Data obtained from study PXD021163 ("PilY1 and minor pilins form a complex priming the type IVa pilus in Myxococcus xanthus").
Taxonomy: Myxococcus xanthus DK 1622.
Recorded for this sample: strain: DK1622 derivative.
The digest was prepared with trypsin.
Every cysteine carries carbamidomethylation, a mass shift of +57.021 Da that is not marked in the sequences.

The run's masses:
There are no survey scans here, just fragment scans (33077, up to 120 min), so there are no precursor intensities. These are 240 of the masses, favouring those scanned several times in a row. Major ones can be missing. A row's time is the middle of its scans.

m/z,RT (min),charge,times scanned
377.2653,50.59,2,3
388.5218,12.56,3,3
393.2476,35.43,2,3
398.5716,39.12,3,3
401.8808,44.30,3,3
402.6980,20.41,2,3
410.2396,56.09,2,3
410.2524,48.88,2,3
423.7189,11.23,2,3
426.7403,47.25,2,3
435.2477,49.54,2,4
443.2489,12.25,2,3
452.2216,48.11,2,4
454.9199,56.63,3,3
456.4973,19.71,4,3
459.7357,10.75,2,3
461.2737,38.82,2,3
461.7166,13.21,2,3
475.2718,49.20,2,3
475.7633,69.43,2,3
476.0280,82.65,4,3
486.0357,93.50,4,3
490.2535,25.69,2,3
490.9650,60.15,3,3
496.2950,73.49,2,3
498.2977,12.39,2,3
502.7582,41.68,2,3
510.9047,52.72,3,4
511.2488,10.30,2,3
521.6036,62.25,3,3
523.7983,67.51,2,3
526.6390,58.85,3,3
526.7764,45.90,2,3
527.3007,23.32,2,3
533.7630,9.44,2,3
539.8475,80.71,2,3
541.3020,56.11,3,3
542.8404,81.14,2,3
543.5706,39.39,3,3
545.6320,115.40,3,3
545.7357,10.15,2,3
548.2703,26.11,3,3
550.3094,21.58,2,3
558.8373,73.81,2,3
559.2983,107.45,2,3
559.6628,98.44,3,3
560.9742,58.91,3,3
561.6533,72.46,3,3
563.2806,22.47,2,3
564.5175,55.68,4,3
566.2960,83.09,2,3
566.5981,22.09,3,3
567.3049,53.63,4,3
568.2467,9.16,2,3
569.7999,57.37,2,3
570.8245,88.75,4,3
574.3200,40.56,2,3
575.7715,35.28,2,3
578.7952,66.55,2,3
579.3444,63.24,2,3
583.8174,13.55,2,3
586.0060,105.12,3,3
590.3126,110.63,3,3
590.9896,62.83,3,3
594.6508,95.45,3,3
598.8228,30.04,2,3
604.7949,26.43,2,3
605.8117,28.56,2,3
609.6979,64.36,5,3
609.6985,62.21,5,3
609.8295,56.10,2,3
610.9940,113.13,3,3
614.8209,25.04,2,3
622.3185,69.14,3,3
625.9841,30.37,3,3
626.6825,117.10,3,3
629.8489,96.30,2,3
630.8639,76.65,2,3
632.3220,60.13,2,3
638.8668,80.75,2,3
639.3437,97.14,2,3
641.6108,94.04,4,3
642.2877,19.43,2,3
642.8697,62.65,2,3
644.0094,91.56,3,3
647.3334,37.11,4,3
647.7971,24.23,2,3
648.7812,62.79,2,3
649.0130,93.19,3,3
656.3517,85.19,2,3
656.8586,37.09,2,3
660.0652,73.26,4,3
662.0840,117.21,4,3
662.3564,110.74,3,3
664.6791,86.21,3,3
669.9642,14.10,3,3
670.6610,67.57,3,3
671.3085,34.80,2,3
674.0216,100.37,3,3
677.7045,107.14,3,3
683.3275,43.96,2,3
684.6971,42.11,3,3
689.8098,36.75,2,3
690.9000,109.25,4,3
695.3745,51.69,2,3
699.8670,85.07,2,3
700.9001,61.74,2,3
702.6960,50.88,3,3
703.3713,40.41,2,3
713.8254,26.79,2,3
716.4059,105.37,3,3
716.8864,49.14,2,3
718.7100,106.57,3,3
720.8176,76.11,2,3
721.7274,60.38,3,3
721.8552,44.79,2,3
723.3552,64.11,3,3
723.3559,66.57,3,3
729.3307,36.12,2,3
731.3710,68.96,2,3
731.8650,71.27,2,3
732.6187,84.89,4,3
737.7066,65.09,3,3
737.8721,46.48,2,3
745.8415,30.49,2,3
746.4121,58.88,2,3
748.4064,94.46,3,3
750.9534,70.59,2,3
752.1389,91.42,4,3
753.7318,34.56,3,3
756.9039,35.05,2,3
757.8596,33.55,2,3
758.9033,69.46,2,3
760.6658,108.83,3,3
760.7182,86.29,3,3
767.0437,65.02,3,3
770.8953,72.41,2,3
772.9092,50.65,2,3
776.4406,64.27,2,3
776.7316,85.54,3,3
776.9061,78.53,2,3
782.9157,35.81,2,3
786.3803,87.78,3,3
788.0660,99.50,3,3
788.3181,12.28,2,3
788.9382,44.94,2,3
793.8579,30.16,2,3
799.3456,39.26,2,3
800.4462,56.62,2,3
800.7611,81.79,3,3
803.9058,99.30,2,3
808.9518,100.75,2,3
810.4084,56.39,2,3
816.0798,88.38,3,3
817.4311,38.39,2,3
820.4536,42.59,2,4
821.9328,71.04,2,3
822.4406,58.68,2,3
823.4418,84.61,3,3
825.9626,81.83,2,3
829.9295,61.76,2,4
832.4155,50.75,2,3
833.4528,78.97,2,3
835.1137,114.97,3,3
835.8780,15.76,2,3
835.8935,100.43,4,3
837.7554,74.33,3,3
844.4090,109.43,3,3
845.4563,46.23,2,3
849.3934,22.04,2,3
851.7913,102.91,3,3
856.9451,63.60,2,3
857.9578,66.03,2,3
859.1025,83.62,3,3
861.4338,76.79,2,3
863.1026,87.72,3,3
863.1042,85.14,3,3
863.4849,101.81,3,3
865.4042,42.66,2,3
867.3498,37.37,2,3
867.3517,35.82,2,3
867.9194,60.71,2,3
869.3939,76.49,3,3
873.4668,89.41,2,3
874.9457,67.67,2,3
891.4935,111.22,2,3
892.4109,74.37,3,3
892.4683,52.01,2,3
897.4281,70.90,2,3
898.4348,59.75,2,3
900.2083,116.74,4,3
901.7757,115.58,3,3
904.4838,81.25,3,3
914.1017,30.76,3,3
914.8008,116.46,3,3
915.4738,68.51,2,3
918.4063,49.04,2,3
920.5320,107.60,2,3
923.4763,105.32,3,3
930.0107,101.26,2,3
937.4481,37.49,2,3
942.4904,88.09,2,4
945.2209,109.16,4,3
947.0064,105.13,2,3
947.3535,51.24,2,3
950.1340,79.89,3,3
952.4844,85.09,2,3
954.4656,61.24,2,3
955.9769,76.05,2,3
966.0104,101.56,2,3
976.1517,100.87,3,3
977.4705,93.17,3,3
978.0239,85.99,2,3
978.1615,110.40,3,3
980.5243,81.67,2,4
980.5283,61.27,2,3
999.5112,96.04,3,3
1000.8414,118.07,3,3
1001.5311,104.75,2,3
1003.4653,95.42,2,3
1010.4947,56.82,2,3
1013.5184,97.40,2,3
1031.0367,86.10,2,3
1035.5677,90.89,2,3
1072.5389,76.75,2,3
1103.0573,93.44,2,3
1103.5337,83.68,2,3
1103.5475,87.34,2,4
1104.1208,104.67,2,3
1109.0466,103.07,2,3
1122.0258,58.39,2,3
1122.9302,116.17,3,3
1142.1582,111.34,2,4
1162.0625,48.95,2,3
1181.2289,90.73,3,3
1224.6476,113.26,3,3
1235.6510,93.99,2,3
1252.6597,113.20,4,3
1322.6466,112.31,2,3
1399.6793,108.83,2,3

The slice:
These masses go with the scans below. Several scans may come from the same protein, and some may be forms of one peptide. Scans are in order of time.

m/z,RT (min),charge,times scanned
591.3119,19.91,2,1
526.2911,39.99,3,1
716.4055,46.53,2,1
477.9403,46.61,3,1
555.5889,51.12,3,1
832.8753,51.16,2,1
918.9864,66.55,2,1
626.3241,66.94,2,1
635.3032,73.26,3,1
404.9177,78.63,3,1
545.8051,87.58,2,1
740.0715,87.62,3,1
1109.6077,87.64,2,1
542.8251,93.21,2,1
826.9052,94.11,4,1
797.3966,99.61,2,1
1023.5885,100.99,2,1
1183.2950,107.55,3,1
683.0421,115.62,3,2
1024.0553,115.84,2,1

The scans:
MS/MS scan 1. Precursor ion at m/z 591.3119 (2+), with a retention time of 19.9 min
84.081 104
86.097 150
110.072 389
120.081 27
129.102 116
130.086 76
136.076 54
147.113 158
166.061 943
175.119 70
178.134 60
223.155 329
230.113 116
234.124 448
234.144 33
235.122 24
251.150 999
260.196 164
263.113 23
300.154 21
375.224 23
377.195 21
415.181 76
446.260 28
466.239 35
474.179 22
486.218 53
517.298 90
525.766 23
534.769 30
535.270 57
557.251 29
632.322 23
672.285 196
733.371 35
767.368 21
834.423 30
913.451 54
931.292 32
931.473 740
Fragment annotation: y1 at 147.113 | y2 at 260.196 | y3 at 375.224 | y4 at 446.260 | y5 at 517.298 | y6 at 632.322 | y7 at 733.371 | y8 at 834.423 | y9 at 931.473 | y9++ at 466.239 | y10++ at 534.769 | b2 at 251.150 | y1-H2O at 129.102 | y1-NH3 at 130.086 | y10-H2O++ at 525.766 | a2 at 223.155 | PTT internal at 300.154 | PTTD internal at 415.181 | PTTDA internal at 486.218 | imm K-NH3 at 84.081 | imm L/I at 86.097 | imm H at 110.072
Candidate peptides:
1. IHPTTDAADLK - 99%
Protein: Fatty oxidation complex, alpha subunit (fadJ, Q1CWX2)

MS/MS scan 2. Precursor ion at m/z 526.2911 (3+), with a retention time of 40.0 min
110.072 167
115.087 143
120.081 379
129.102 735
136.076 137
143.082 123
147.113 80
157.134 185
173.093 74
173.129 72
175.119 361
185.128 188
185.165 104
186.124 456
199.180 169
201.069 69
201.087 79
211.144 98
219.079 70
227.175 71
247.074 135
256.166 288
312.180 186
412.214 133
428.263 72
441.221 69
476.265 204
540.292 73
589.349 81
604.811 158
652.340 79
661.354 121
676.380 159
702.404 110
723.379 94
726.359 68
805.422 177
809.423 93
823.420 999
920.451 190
Fragment annotation: y1 at 175.119 | y2 at 312.180 | y3 at 441.221 | y4 at 540.292 | y6 at 823.420 | y6++ at 412.214 | y7++ at 476.265 | y10++ at 604.811 | y11++ at 661.354 | b2 at 143.082 | b3 at 256.166 | a2 at 115.087 | AI-CO internal at 157.134 | AE-CO internal at 173.093 | AI internal at 185.128 | GK internal at 186.124 | IL-CO internal at 199.180 | AE internal at 201.087 | IL internal at 227.175 | imm H at 110.072
Candidate peptides:
1. AAILAEGKPWVEHR - 99%
Protein: Fatty oxidation complex, alpha subunit (fadJ, Q1CWX2)

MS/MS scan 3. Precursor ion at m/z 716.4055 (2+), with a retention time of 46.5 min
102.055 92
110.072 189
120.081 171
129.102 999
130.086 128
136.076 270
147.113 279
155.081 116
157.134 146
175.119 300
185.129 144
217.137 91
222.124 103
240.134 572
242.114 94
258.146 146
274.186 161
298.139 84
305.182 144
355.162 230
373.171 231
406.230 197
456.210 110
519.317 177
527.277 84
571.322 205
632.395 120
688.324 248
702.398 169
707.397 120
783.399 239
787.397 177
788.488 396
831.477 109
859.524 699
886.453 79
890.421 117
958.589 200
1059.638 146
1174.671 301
Fragment annotation: y1 at 147.113 | y3 at 305.182 | y4 at 406.230 | y5 at 519.317 | y6 at 632.395 | y8 at 788.488 | y9 at 859.524 | y10 at 958.589 | y11 at 1059.638 | y12 at 1174.671 | b2 at 258.146 | b3 at 373.171 | y1-H2O at 129.102 | y1-NH3 at 130.086 | b2-H2O at 240.134 | b3-H2O at 355.162 | b4-H2O at 456.210 | b8-NH3 at 783.399 | a1 at 102.055 | parent-H2O++ at 707.397
Candidate peptides:
1. EKDTVAGVILTSAK - 99%
Protein: Fatty oxidation complex, alpha subunit (fadJ, Q1CWX2)

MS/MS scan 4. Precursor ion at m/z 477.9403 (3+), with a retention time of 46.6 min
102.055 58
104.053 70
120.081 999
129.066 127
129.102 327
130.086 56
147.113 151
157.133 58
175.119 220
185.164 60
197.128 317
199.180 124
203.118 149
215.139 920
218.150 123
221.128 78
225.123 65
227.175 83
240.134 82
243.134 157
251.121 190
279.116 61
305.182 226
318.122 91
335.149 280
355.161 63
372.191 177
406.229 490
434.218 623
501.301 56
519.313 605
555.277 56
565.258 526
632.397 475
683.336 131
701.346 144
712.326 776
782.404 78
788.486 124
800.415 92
Same neutral mass as scan 3, in a different charge state and at about the same time. Recurring here: that scan's y1, y3, y4, y5, y6 and y8.
Fragment annotation: y1 at 147.113 | y2 at 218.150 | y3 at 305.182 | y4 at 406.229 | y5 at 519.313 | y6 at 632.397 | y8 at 788.486 | b7 at 701.346 | b8 at 800.415 | y1-H2O at 129.102 | y1-NH3 at 130.086 | y5-H2O at 501.301 | b2-H2O at 240.134 | b3-H2O at 355.161 | b5-H2O at 555.277 | b7-H2O at 683.336 | b8-H2O at 782.404 | a1 at 102.055
Candidate peptides:
1. EKDTVAGVILTSAK - 99%
Protein: Fatty oxidation complex, alpha subunit (fadJ, Q1CWX2)

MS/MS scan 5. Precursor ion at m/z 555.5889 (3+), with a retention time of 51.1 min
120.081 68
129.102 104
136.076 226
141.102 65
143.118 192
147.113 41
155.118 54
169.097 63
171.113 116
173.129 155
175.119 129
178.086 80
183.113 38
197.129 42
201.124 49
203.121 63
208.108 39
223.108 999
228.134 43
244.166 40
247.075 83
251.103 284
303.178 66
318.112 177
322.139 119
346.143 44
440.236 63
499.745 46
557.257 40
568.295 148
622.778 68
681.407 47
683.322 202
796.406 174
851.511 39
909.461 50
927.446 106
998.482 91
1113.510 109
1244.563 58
Fragment annotation: y1 at 175.119 | y2 at 303.178 | y3 at 440.236 | y4 at 568.295 | y5 at 683.322 | y6 at 796.406 | y7 at 927.446 | y8 at 998.482 | y8++ at 499.745 | y9 at 1113.510 | y9++ at 557.257 | y10++ at 622.778 | b2 at 251.103 | b3 at 322.139 | a2 at 223.108 | AV-CO internal at 143.118 | AV internal at 171.113 | MD internal at 247.075 | MDA internal at 318.112 | VMD internal at 346.143 | imm Y at 136.076
Candidate peptides:
1. SYAVMDAMIDQHQR - 99%
Protein: Fatty oxidation complex, alpha subunit (fadJ, Q1CWX2)

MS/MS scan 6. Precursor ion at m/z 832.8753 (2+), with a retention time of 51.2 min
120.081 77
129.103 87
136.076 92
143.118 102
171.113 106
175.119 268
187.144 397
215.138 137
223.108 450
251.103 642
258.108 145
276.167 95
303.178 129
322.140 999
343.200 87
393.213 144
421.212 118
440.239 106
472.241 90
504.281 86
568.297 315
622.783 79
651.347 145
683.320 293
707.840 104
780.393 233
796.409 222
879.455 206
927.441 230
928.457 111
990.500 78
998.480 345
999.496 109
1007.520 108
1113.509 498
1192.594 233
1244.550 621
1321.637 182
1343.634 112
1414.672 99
Same neutral mass as scan 5, in a different charge state and at about the same time. Recurring here: that scan's y3, y4, y5, y6, y7, y8, y9 and y10++.
Fragment annotation: y1 at 175.119 | y2 at 303.178 | y3 at 440.239 | y4 at 568.297 | y5 at 683.320 | y6 at 796.409 | y7 at 927.441 | y8 at 998.480 | y9 at 1113.509 | y10 at 1244.550 | y10++ at 622.783 | y11 at 1343.634 | y12 at 1414.672 | y12++ at 707.840 | b2 at 251.103 | b3 at 322.140 | b4 at 421.212 | a2 at 223.108 | a4 at 393.213 | AV-CO internal at 143.118 | AV internal at 171.113 | imm Y at 136.076
Candidate peptides:
1. SYAVMDAMIDQHQR - 90%
Protein: Fatty oxidation complex, alpha subunit (fadJ, Q1CWX2)
Looks chimeric with: TLQEGQQVEFEVTR (2+), giving b2 at 215.138 | y2 at 276.167 | b3 at 343.200 | b4 at 472.241 | y4 at 504.281 | y5 at 651.347 | y6 at 780.393 | y7 at 879.455 | y8 at 1007.520 | y10 at 1192.594 | y11 at 1321.637

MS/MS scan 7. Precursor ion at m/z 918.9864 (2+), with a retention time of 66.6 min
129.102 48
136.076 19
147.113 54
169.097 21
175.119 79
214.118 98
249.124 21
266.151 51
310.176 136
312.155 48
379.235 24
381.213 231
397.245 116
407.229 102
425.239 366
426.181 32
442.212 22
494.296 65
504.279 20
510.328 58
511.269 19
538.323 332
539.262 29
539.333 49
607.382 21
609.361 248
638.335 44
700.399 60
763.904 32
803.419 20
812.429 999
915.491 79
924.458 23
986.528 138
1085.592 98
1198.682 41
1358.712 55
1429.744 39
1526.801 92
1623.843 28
Fragment annotation: y1 at 175.119 | y4 at 504.279 | y6 at 700.399 | y8 at 915.491 | y9 at 986.528 | y10 at 1085.592 | y11 at 1198.682 | y12 at 1358.712 | y13 at 1429.744 | y14 at 1526.801 | y14++ at 763.904 | y15 at 1623.843 | y15++ at 812.429 | b2 at 214.118 | y15-H2O++ at 803.419 | PA internal at 169.097 | PPA internal at 266.151 | PPAC internal at 426.181 | PACL internal at 442.212 | PPACL internal at 539.262 | PPACLV internal at 638.335
Candidate peptides:
1. VNPPACLVATNPVTLDR - 99%
Protein: Uncharacterized protein (MXAN_5047, Q1D2C1)

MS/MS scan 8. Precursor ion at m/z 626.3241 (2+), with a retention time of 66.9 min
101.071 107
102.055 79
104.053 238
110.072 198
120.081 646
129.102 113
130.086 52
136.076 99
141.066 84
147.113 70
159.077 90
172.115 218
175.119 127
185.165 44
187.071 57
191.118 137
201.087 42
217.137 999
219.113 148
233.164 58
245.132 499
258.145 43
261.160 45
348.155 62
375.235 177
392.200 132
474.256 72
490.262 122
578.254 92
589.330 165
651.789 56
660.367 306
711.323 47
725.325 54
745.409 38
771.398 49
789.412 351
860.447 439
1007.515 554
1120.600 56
Fragment annotation: y1 at 175.119 | y3 at 375.235 | y4 at 490.262 | y5 at 589.330 | y6 at 660.367 | y7 at 789.412 | y8 at 860.447 | y9 at 1007.515 | y10 at 1120.600 | b2 at 245.132 | b3 at 392.200 | y7-H2O at 771.398 | a2 at 217.137 | FA-CO internal at 191.118 | AE internal at 201.087 | FA internal at 219.113 | LF-CO internal at 233.164 | LF internal at 261.160 | FAE internal at 348.155 | imm E at 102.055 | imm M at 104.053 | imm F at 120.081
Candidate peptides:
1. MLFAEAVDTVR - 99%
Protein: Fatty oxidation complex, alpha subunit (fadJ, Q1CWX2)

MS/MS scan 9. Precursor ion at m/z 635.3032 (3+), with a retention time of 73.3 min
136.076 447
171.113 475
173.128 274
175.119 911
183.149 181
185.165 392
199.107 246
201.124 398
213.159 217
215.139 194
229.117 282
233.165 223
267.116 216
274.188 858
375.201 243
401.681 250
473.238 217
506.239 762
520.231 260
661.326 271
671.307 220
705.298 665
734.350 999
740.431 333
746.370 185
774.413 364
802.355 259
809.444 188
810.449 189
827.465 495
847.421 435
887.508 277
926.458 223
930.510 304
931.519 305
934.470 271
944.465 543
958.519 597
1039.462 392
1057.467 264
Fragment annotation: y1 at 175.119 | y3 at 375.201 | y4 at 506.239 | y6 at 734.350 | y7 at 847.421 | y8 at 934.470 | b6 at 705.298 | b7 at 802.355 | b7++ at 401.681 | b10 at 1057.467 | b10-H2O at 1039.462 | b10-H2O++ at 520.231 | SL-CO internal at 173.128 | LV-CO internal at 185.165 | SL internal at 201.124 | LV internal at 213.159 | VE internal at 229.117 | imm Y at 136.076
Candidate peptides:
1. YGAHFEPPASLVEMAER - 99%
Protein: Fatty oxidation complex, alpha subunit (fadJ, Q1CWX2)

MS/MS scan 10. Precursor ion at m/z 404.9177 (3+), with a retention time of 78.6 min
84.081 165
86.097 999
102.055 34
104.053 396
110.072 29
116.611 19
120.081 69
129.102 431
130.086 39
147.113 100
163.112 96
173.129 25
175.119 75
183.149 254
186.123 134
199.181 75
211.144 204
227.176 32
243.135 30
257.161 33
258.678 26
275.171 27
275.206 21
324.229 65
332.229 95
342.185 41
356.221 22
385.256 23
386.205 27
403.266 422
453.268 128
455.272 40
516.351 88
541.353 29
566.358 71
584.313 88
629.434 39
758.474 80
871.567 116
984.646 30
Fragment annotation: y1 at 147.113 | y2 at 275.206 | y3 at 332.229 | y4 at 403.266 | y5 at 516.351 | y5++ at 258.678 | y6 at 629.434 | y7 at 758.474 | y8 at 871.567 | y9 at 984.646 | y10++ at 541.353 | b3 at 342.185 | b4 at 455.272 | b5 at 584.313 | y1-H2O at 129.102 | y1-NH3 at 130.086 | y4-H2O at 385.256 | PL-CO internal at 183.149 | GK internal at 186.123 | LL-CO internal at 199.181 | PL internal at 211.144 | LL internal at 227.176 | LE internal at 243.135 | AGK internal at 257.161 | PLL internal at 324.229 | LLE internal at 356.221 | PLLE internal at 453.268 | PLLEL internal at 566.358 | imm K-NH3 at 84.081 | imm L/I at 86.097 | imm E at 102.055 | imm M at 104.053
Candidate peptides:
1. MPLLELIAGKK - 99%
Protein: Fatty oxidation complex, alpha subunit (fadJ, Q1CWX2)

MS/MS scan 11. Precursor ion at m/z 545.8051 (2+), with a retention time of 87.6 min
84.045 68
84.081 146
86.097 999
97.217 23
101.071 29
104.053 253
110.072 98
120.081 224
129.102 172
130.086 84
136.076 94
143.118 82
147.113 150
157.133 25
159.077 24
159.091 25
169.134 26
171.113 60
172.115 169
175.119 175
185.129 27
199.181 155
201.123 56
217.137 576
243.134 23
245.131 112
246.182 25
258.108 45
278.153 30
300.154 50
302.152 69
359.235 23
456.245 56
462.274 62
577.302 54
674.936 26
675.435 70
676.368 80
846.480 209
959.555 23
Fragment annotation: y1 at 147.113 | y2 at 278.153 | y4 at 462.274 | y5 at 577.302 | y6 at 676.368 | y8 at 846.480 | y9 at 959.555 | b2 at 245.131 | b3 at 302.152 | y1-H2O at 129.102 | y1-NH3 at 130.086 | a2 at 217.137 | LG-CO internal at 143.118 | AL-CO internal at 157.133 | LG internal at 171.113 | AL internal at 185.129 | DAL internal at 300.154 | imm K-NH3 at 84.081 | imm L/I at 86.097 | imm M at 104.053
Candidate peptides:
1. MLGIVDALMK - 99%
Protein: Fatty oxidation complex, alpha subunit (fadJ, Q1CWX2)

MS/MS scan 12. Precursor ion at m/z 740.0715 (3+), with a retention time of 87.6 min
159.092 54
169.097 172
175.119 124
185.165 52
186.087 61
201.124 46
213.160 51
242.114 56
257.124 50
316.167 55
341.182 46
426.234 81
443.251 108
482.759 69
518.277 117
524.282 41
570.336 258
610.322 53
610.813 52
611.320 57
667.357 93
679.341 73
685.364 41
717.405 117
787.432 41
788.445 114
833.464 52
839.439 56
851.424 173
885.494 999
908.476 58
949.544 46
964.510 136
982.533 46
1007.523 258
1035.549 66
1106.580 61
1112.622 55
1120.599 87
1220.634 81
Fragment annotation: y1 at 175.119 | y5 at 570.336 | y6 at 717.405 | y7 at 788.445 | y8 at 885.494 | y8++ at 443.251 | y10 at 1112.622 | b5 at 426.234 | b7 at 610.322 | b10 at 851.424 | b11 at 964.510 | b12 at 1035.549 | b13 at 1106.580 | b14 at 1220.634 | b8-H2O at 679.341 | PA internal at 169.097 | AN internal at 186.087 | SPG internal at 242.114 | AAN internal at 257.124 | PAF internal at 316.167 | PGLAAN internal at 524.282
Candidate peptides:
1. IPGGTPSSPGLAANLPAFPANLR - 98%
Protein: Fatty oxidation complex, alpha subunit (fadJ, Q1CWX2)

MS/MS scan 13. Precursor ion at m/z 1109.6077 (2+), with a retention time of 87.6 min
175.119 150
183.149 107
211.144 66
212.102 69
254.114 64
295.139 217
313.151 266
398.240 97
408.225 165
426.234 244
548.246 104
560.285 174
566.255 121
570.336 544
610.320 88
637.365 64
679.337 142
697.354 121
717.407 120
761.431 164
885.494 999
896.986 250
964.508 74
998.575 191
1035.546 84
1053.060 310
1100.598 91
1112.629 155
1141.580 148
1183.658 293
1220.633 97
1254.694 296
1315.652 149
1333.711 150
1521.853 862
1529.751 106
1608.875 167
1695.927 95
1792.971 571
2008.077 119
The same neutral mass as scan 12, at another charge and at about the same time. The peaks in common include scan 12's b11, b12, b14, y1, y5, y6, y8 and y10.
Fragment annotation: y1 at 175.119 | y5 at 570.336 | y6 at 717.407 | y8 at 885.494 | y9 at 998.575 | y10 at 1112.629 | y11 at 1183.658 | y12 at 1254.694 | y15 at 1521.853 | y15++ at 761.431 | y16 at 1608.875 | y17 at 1695.927 | y18 at 1792.971 | y18++ at 896.986 | y21 at 2008.077 | y22++ at 1053.060 | b2 at 211.144 | b5 at 426.234 | b7 at 610.320 | b8 at 697.354 | b11 at 964.508 | b12 at 1035.546 | b14 at 1220.633 | b15 at 1333.711 | b5-H2O at 408.225 | b8-H2O at 679.337 | a2 at 183.149 | a5 at 398.240 | parent-H2O++ at 1100.598 | PGG internal at 212.102 | PGGT internal at 313.151
Candidate peptides:
1. IPGGTPSSPGLAANLPAFPANLR - 99%
Protein: Fatty oxidation complex, alpha subunit (fadJ, Q1CWX2)
Looks chimeric with: EAADFGVDVSSPAINWPNAMK (2+), giving y5 at 560.285 | y10 at 1141.580 | y12 at 1315.652 | y14 at 1529.751

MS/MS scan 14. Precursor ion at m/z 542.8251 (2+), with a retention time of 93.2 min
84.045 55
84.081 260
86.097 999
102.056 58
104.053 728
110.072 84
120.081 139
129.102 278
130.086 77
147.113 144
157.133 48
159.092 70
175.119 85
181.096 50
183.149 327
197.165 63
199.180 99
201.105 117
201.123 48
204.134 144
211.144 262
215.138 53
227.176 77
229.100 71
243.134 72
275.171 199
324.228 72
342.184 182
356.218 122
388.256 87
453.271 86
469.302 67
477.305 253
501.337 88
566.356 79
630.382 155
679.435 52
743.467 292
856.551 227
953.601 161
Compared with scan 10, the neutral mass is about 128.10 Da lighter. Recurring here: that scan's b3 and y1. Shifted by that mass: that scan's y3 to 204.134 (y2 here), y4 to 275.171 (y3 here), y5 to 388.256 (y4 here), y6 to 501.337 (y5 here), y7 to 630.382 (y6 here).
Fragment annotation: y1 at 147.113 | y2 at 204.134 | y3 at 275.171 | y4 at 388.256 | y5 at 501.337 | y6 at 630.382 | y7 at 743.467 | y8 at 856.551 | y9 at 953.601 | y9++ at 477.305 | b2 at 229.100 | b3 at 342.184 | y1-H2O at 129.102 | y1-NH3 at 130.086 | a2 at 201.105 | PL-CO internal at 183.149 | LL-CO internal at 199.180 | PL internal at 211.144 | LE-CO internal at 215.138 | LL internal at 227.176 | LE internal at 243.134 | PLL internal at 324.228 | LLE internal at 356.218 | PLLE internal at 453.271 | LLEL internal at 469.302 | PLLEL internal at 566.356 | PLLELI internal at 679.435 | imm E-H2O at 84.045 | imm K-NH3 at 84.081 | imm L/I at 86.097 | imm E at 102.056 | imm M at 104.053
Candidate peptides:
1. MPLLELIAGK - 99%
Protein: Fatty oxidation complex, alpha subunit (fadJ, Q1CWX2)

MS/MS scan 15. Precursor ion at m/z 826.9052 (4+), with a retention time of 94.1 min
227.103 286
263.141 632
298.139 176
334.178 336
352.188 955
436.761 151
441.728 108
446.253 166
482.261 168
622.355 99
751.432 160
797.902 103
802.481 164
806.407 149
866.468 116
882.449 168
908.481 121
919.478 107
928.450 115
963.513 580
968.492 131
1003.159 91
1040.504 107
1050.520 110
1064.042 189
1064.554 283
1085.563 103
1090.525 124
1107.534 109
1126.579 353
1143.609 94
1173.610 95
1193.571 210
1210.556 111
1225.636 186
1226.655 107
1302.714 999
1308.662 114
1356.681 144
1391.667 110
Fragment annotation: y6 at 751.432 | y7 at 866.468 | y8 at 963.513 | y8++ at 482.261 | y9 at 1126.579 | y10 at 1225.636 | y11 at 1356.681 | y13++ at 797.902 | y16++ at 968.492 | y18++ at 1107.534 | y20++ at 1193.571 | y24++ at 1391.667 | y26+++ at 1003.159 | b3 at 298.139 | b8 at 806.407 | b9 at 919.478 | b19++ at 1040.504 | PKPEGI internal at 622.355
Candidate peptides:
1. APEPKPEGIGDDYDLITHMVYPDYQLSLK - 90%
Protein: DNA 3'-5' helicase (MXAN_1992, Q1DAU6)

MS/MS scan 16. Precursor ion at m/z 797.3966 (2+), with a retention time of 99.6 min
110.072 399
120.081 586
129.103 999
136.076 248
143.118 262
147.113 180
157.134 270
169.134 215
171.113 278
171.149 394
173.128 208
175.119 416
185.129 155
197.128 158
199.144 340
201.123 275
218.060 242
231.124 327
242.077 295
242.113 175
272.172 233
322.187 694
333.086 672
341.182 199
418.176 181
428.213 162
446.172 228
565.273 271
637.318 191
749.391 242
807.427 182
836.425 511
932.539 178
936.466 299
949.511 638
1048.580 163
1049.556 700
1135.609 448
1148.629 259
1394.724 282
Fragment annotation: y1 at 147.113 | y5 at 637.318 | y7 at 807.427 | y8 at 936.466 | y9 at 1049.556 | y10 at 1148.629 | b2 at 218.060 | b3 at 333.086 | b4 at 446.172 | y1-H2O at 129.103 | a4 at 418.176 | imm F at 120.081
Candidate peptides:
1. GCDLVIEAVFEDVK - 99%
Protein: Fatty oxidation complex, alpha subunit (fadJ, Q1CWX2)
Looks chimeric with: VVSTASVLSALGADFR (2+), giving y1 at 175.119 | b2 at 199.144 | y2 at 322.187 | y5 at 565.273 | y8 at 836.425 | y9 at 949.511 | y10 at 1048.580 | y11 at 1135.609 | y14 at 1394.724

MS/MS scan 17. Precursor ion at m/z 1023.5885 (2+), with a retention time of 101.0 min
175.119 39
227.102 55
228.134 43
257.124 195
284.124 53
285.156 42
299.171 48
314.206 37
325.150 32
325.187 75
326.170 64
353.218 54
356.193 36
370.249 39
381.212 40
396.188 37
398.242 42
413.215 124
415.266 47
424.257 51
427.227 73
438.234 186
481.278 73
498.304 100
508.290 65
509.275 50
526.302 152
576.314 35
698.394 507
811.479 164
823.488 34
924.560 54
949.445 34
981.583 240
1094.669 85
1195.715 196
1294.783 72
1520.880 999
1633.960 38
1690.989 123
Fragment annotation: y1 at 175.119 | y8 at 698.394 | y9 at 811.479 | y10 at 924.560 | y11 at 981.583 | y12 at 1094.669 | y13 at 1195.715 | y14 at 1294.783 | y16 at 1520.880 | y17 at 1633.960 | y18 at 1690.989 | b3 at 257.124 | b4 at 356.193 | b5 at 413.215 | b6 at 526.302 | b5-NH3 at 396.188 | b6-H2O at 508.290 | b6-NH3 at 509.275 | a6 at 498.304 | PE internal at 227.102 | QV internal at 228.134 | QVG internal at 285.156 | AQV internal at 299.171 | VTL internal at 314.206 | LPGG internal at 325.187 | PEV internal at 326.170 | QVGL internal at 398.242
Candidate peptides:
1. GAQVGLPEVTLGLLPGGGGVVR - 99%
Protein: Fatty oxidation complex, alpha subunit (fadJ, Q1CWX2)

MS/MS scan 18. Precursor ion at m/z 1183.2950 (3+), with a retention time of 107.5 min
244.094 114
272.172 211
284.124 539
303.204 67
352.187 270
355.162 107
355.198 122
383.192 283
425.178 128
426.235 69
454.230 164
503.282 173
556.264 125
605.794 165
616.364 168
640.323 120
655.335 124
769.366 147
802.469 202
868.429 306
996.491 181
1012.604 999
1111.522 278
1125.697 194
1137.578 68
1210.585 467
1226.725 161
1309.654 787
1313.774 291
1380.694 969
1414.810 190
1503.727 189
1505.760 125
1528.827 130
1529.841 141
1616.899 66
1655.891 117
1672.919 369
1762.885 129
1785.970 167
Fragment annotation: y3 at 303.204 | y5 at 503.282 | y6 at 616.364 | y8 at 802.469 | y10 at 1012.604 | y11 at 1125.697 | y12 at 1226.725 | y13 at 1313.774 | y14 at 1414.810 | y17 at 1672.919 | b5 at 640.323 | b6 at 769.366 | b7 at 868.429 | b8 at 996.491 | b9 at 1111.522 | b9++ at 556.264 | b10 at 1210.585 | b10++ at 605.794 | b11 at 1309.654 | b11++ at 655.335 | b12 at 1380.694 | b16 at 1762.885 | y17-NH3 at 1655.891 | QD internal at 244.094 | APD internal at 284.124 | APDA internal at 355.162 | VAPD internal at 383.192
Candidate peptides:
1. HQVFQEVQDVVAPDAVLGSNTSTLPISVLAEGVK - 99%
Protein: Fatty oxidation complex, alpha subunit (fadJ, Q1CWX2)

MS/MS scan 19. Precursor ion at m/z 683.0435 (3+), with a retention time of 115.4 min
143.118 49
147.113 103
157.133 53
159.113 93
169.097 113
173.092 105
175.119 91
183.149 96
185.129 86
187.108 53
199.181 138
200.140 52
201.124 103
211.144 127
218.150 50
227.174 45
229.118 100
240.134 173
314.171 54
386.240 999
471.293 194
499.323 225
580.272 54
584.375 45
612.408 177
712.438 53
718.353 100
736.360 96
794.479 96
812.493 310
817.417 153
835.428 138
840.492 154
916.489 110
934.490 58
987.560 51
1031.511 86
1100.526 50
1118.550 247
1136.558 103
Fragment annotation: y1 at 147.113 | y2 at 218.150 | y4 at 386.240 | y5 at 499.323 | y6 at 612.408 | y8 at 812.493 | b7 at 736.360 | b8 at 835.428 | b9 at 934.490 | b11 at 1136.558 | b14++ at 718.353 | y2-H2O at 200.140 | y2-NH3 at 201.124 | y8-H2O at 794.479 | b8-H2O at 817.417 | b9-H2O at 916.489 | b10-H2O at 1031.511 | b11-H2O at 1118.550 | a2 at 173.092 | AL-CO internal at 157.133 | SV-CO internal at 159.113 | PA internal at 169.097 | LP-CO internal at 183.149 | AL internal at 185.129 | SV internal at 187.108 | LL-CO internal at 199.181 | LP internal at 211.144 | LL internal at 227.174 | EV internal at 229.118 | PAA internal at 240.134 | VVD internal at 314.171
Candidate peptides:
1. EAGLVHEVVDSVEALLPAAK - 99%
Protein: Fatty oxidation complex, alpha subunit (fadJ, Q1CWX2)

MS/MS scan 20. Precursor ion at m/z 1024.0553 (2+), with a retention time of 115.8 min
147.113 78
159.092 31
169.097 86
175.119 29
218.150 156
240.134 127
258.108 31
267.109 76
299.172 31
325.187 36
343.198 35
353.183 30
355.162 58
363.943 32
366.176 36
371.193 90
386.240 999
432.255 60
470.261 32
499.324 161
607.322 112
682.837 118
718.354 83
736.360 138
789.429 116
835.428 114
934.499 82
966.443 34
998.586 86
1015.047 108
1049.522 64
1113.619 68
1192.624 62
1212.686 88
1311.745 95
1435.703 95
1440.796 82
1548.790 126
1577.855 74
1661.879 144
The same neutral mass as scan 19, at another charge and at about the same time. Shared peaks include that scan's b7, b8, b9, b14++, y1, y2, y4 and y5.
Fragment annotation: y1 at 147.113 | y2 at 218.150 | y4 at 386.240 | y5 at 499.324 | y10 at 998.586 | y11 at 1113.619 | y12 at 1212.686 | y13 at 1311.745 | y14 at 1440.796 | y15 at 1577.855 | y15++ at 789.429 | b3 at 258.108 | b4 at 371.193 | b5 at 470.261 | b6 at 607.322 | b7 at 736.360 | b8 at 835.428 | b9 at 934.499 | b10 at 1049.522 | b13++ at 682.837 | b14 at 1435.703 | b14++ at 718.354 | b15 at 1548.790 | b16 at 1661.879 | b4-H2O at 353.183 | a4 at 343.198 | parent-H2O++ at 1015.047 | PA internal at 169.097 | PAA internal at 240.134 | HE internal at 267.109 | VHE internal at 366.176
Candidate peptides:
1. EAGLVHEVVDSVEALLPAAK - 99%
Protein: Fatty oxidation complex, alpha subunit (fadJ, Q1CWX2)

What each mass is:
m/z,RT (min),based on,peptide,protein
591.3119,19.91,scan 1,IHPTTDAADLK,fadJ
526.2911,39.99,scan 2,AAILAEGKPWVEHR,fadJ
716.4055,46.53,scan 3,EKDTVAGVILTSAK,fadJ
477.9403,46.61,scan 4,EKDTVAGVILTSAK,fadJ
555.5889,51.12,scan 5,SYAVMDAMIDQHQR,fadJ
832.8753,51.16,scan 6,SYAVMDAMIDQHQR,fadJ
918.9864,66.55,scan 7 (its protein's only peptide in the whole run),VNPPACLVATNPVTLDR,Uncharacterized protein (Q1D2C1) (rests on one peptide)
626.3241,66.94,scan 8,MLFAEAVDTVR,fadJ
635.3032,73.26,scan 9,YGAHFEPPASLVEMAER,fadJ
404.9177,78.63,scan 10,MPLLELIAGKK,fadJ
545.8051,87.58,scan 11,MLGIVDALMK,fadJ
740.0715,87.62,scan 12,IPGGTPSSPGLAANLPAFPANLR,fadJ
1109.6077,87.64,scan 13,IPGGTPSSPGLAANLPAFPANLR,fadJ
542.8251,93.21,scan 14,MPLLELIAGK,fadJ
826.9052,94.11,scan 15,APEPKPEGIGDDYDLITHMVYPDYQLSLK,DNA 3'-5' helicase (Q1DAU6)
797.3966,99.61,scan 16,GCDLVIEAVFEDVK,fadJ
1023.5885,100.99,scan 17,GAQVGLPEVTLGLLPGGGGVVR,fadJ
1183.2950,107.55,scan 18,HQVFQEVQDVVAPDAVLGSNTSTLPISVLAEGVK,fadJ
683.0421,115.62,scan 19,EAGLVHEVVDSVEALLPAAK,fadJ
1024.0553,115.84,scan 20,EAGLVHEVVDSVEALLPAAK,fadJ

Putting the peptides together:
- Scans 1, 2, 3, 4, 5, 6, 8, 9, 10, 11, 12, 13, 14, 16, 17, 18, 19 and 20: 14 peptides of Fatty oxidation complex, alpha subunit (fadJ, Q1CWX2). These scans cover residues 49-62, 135-156, 160-169, 184-203, 223-245, 388-412, 415-448, 465-475, 564-591, 635-645 and 704-720 of its 725 residues.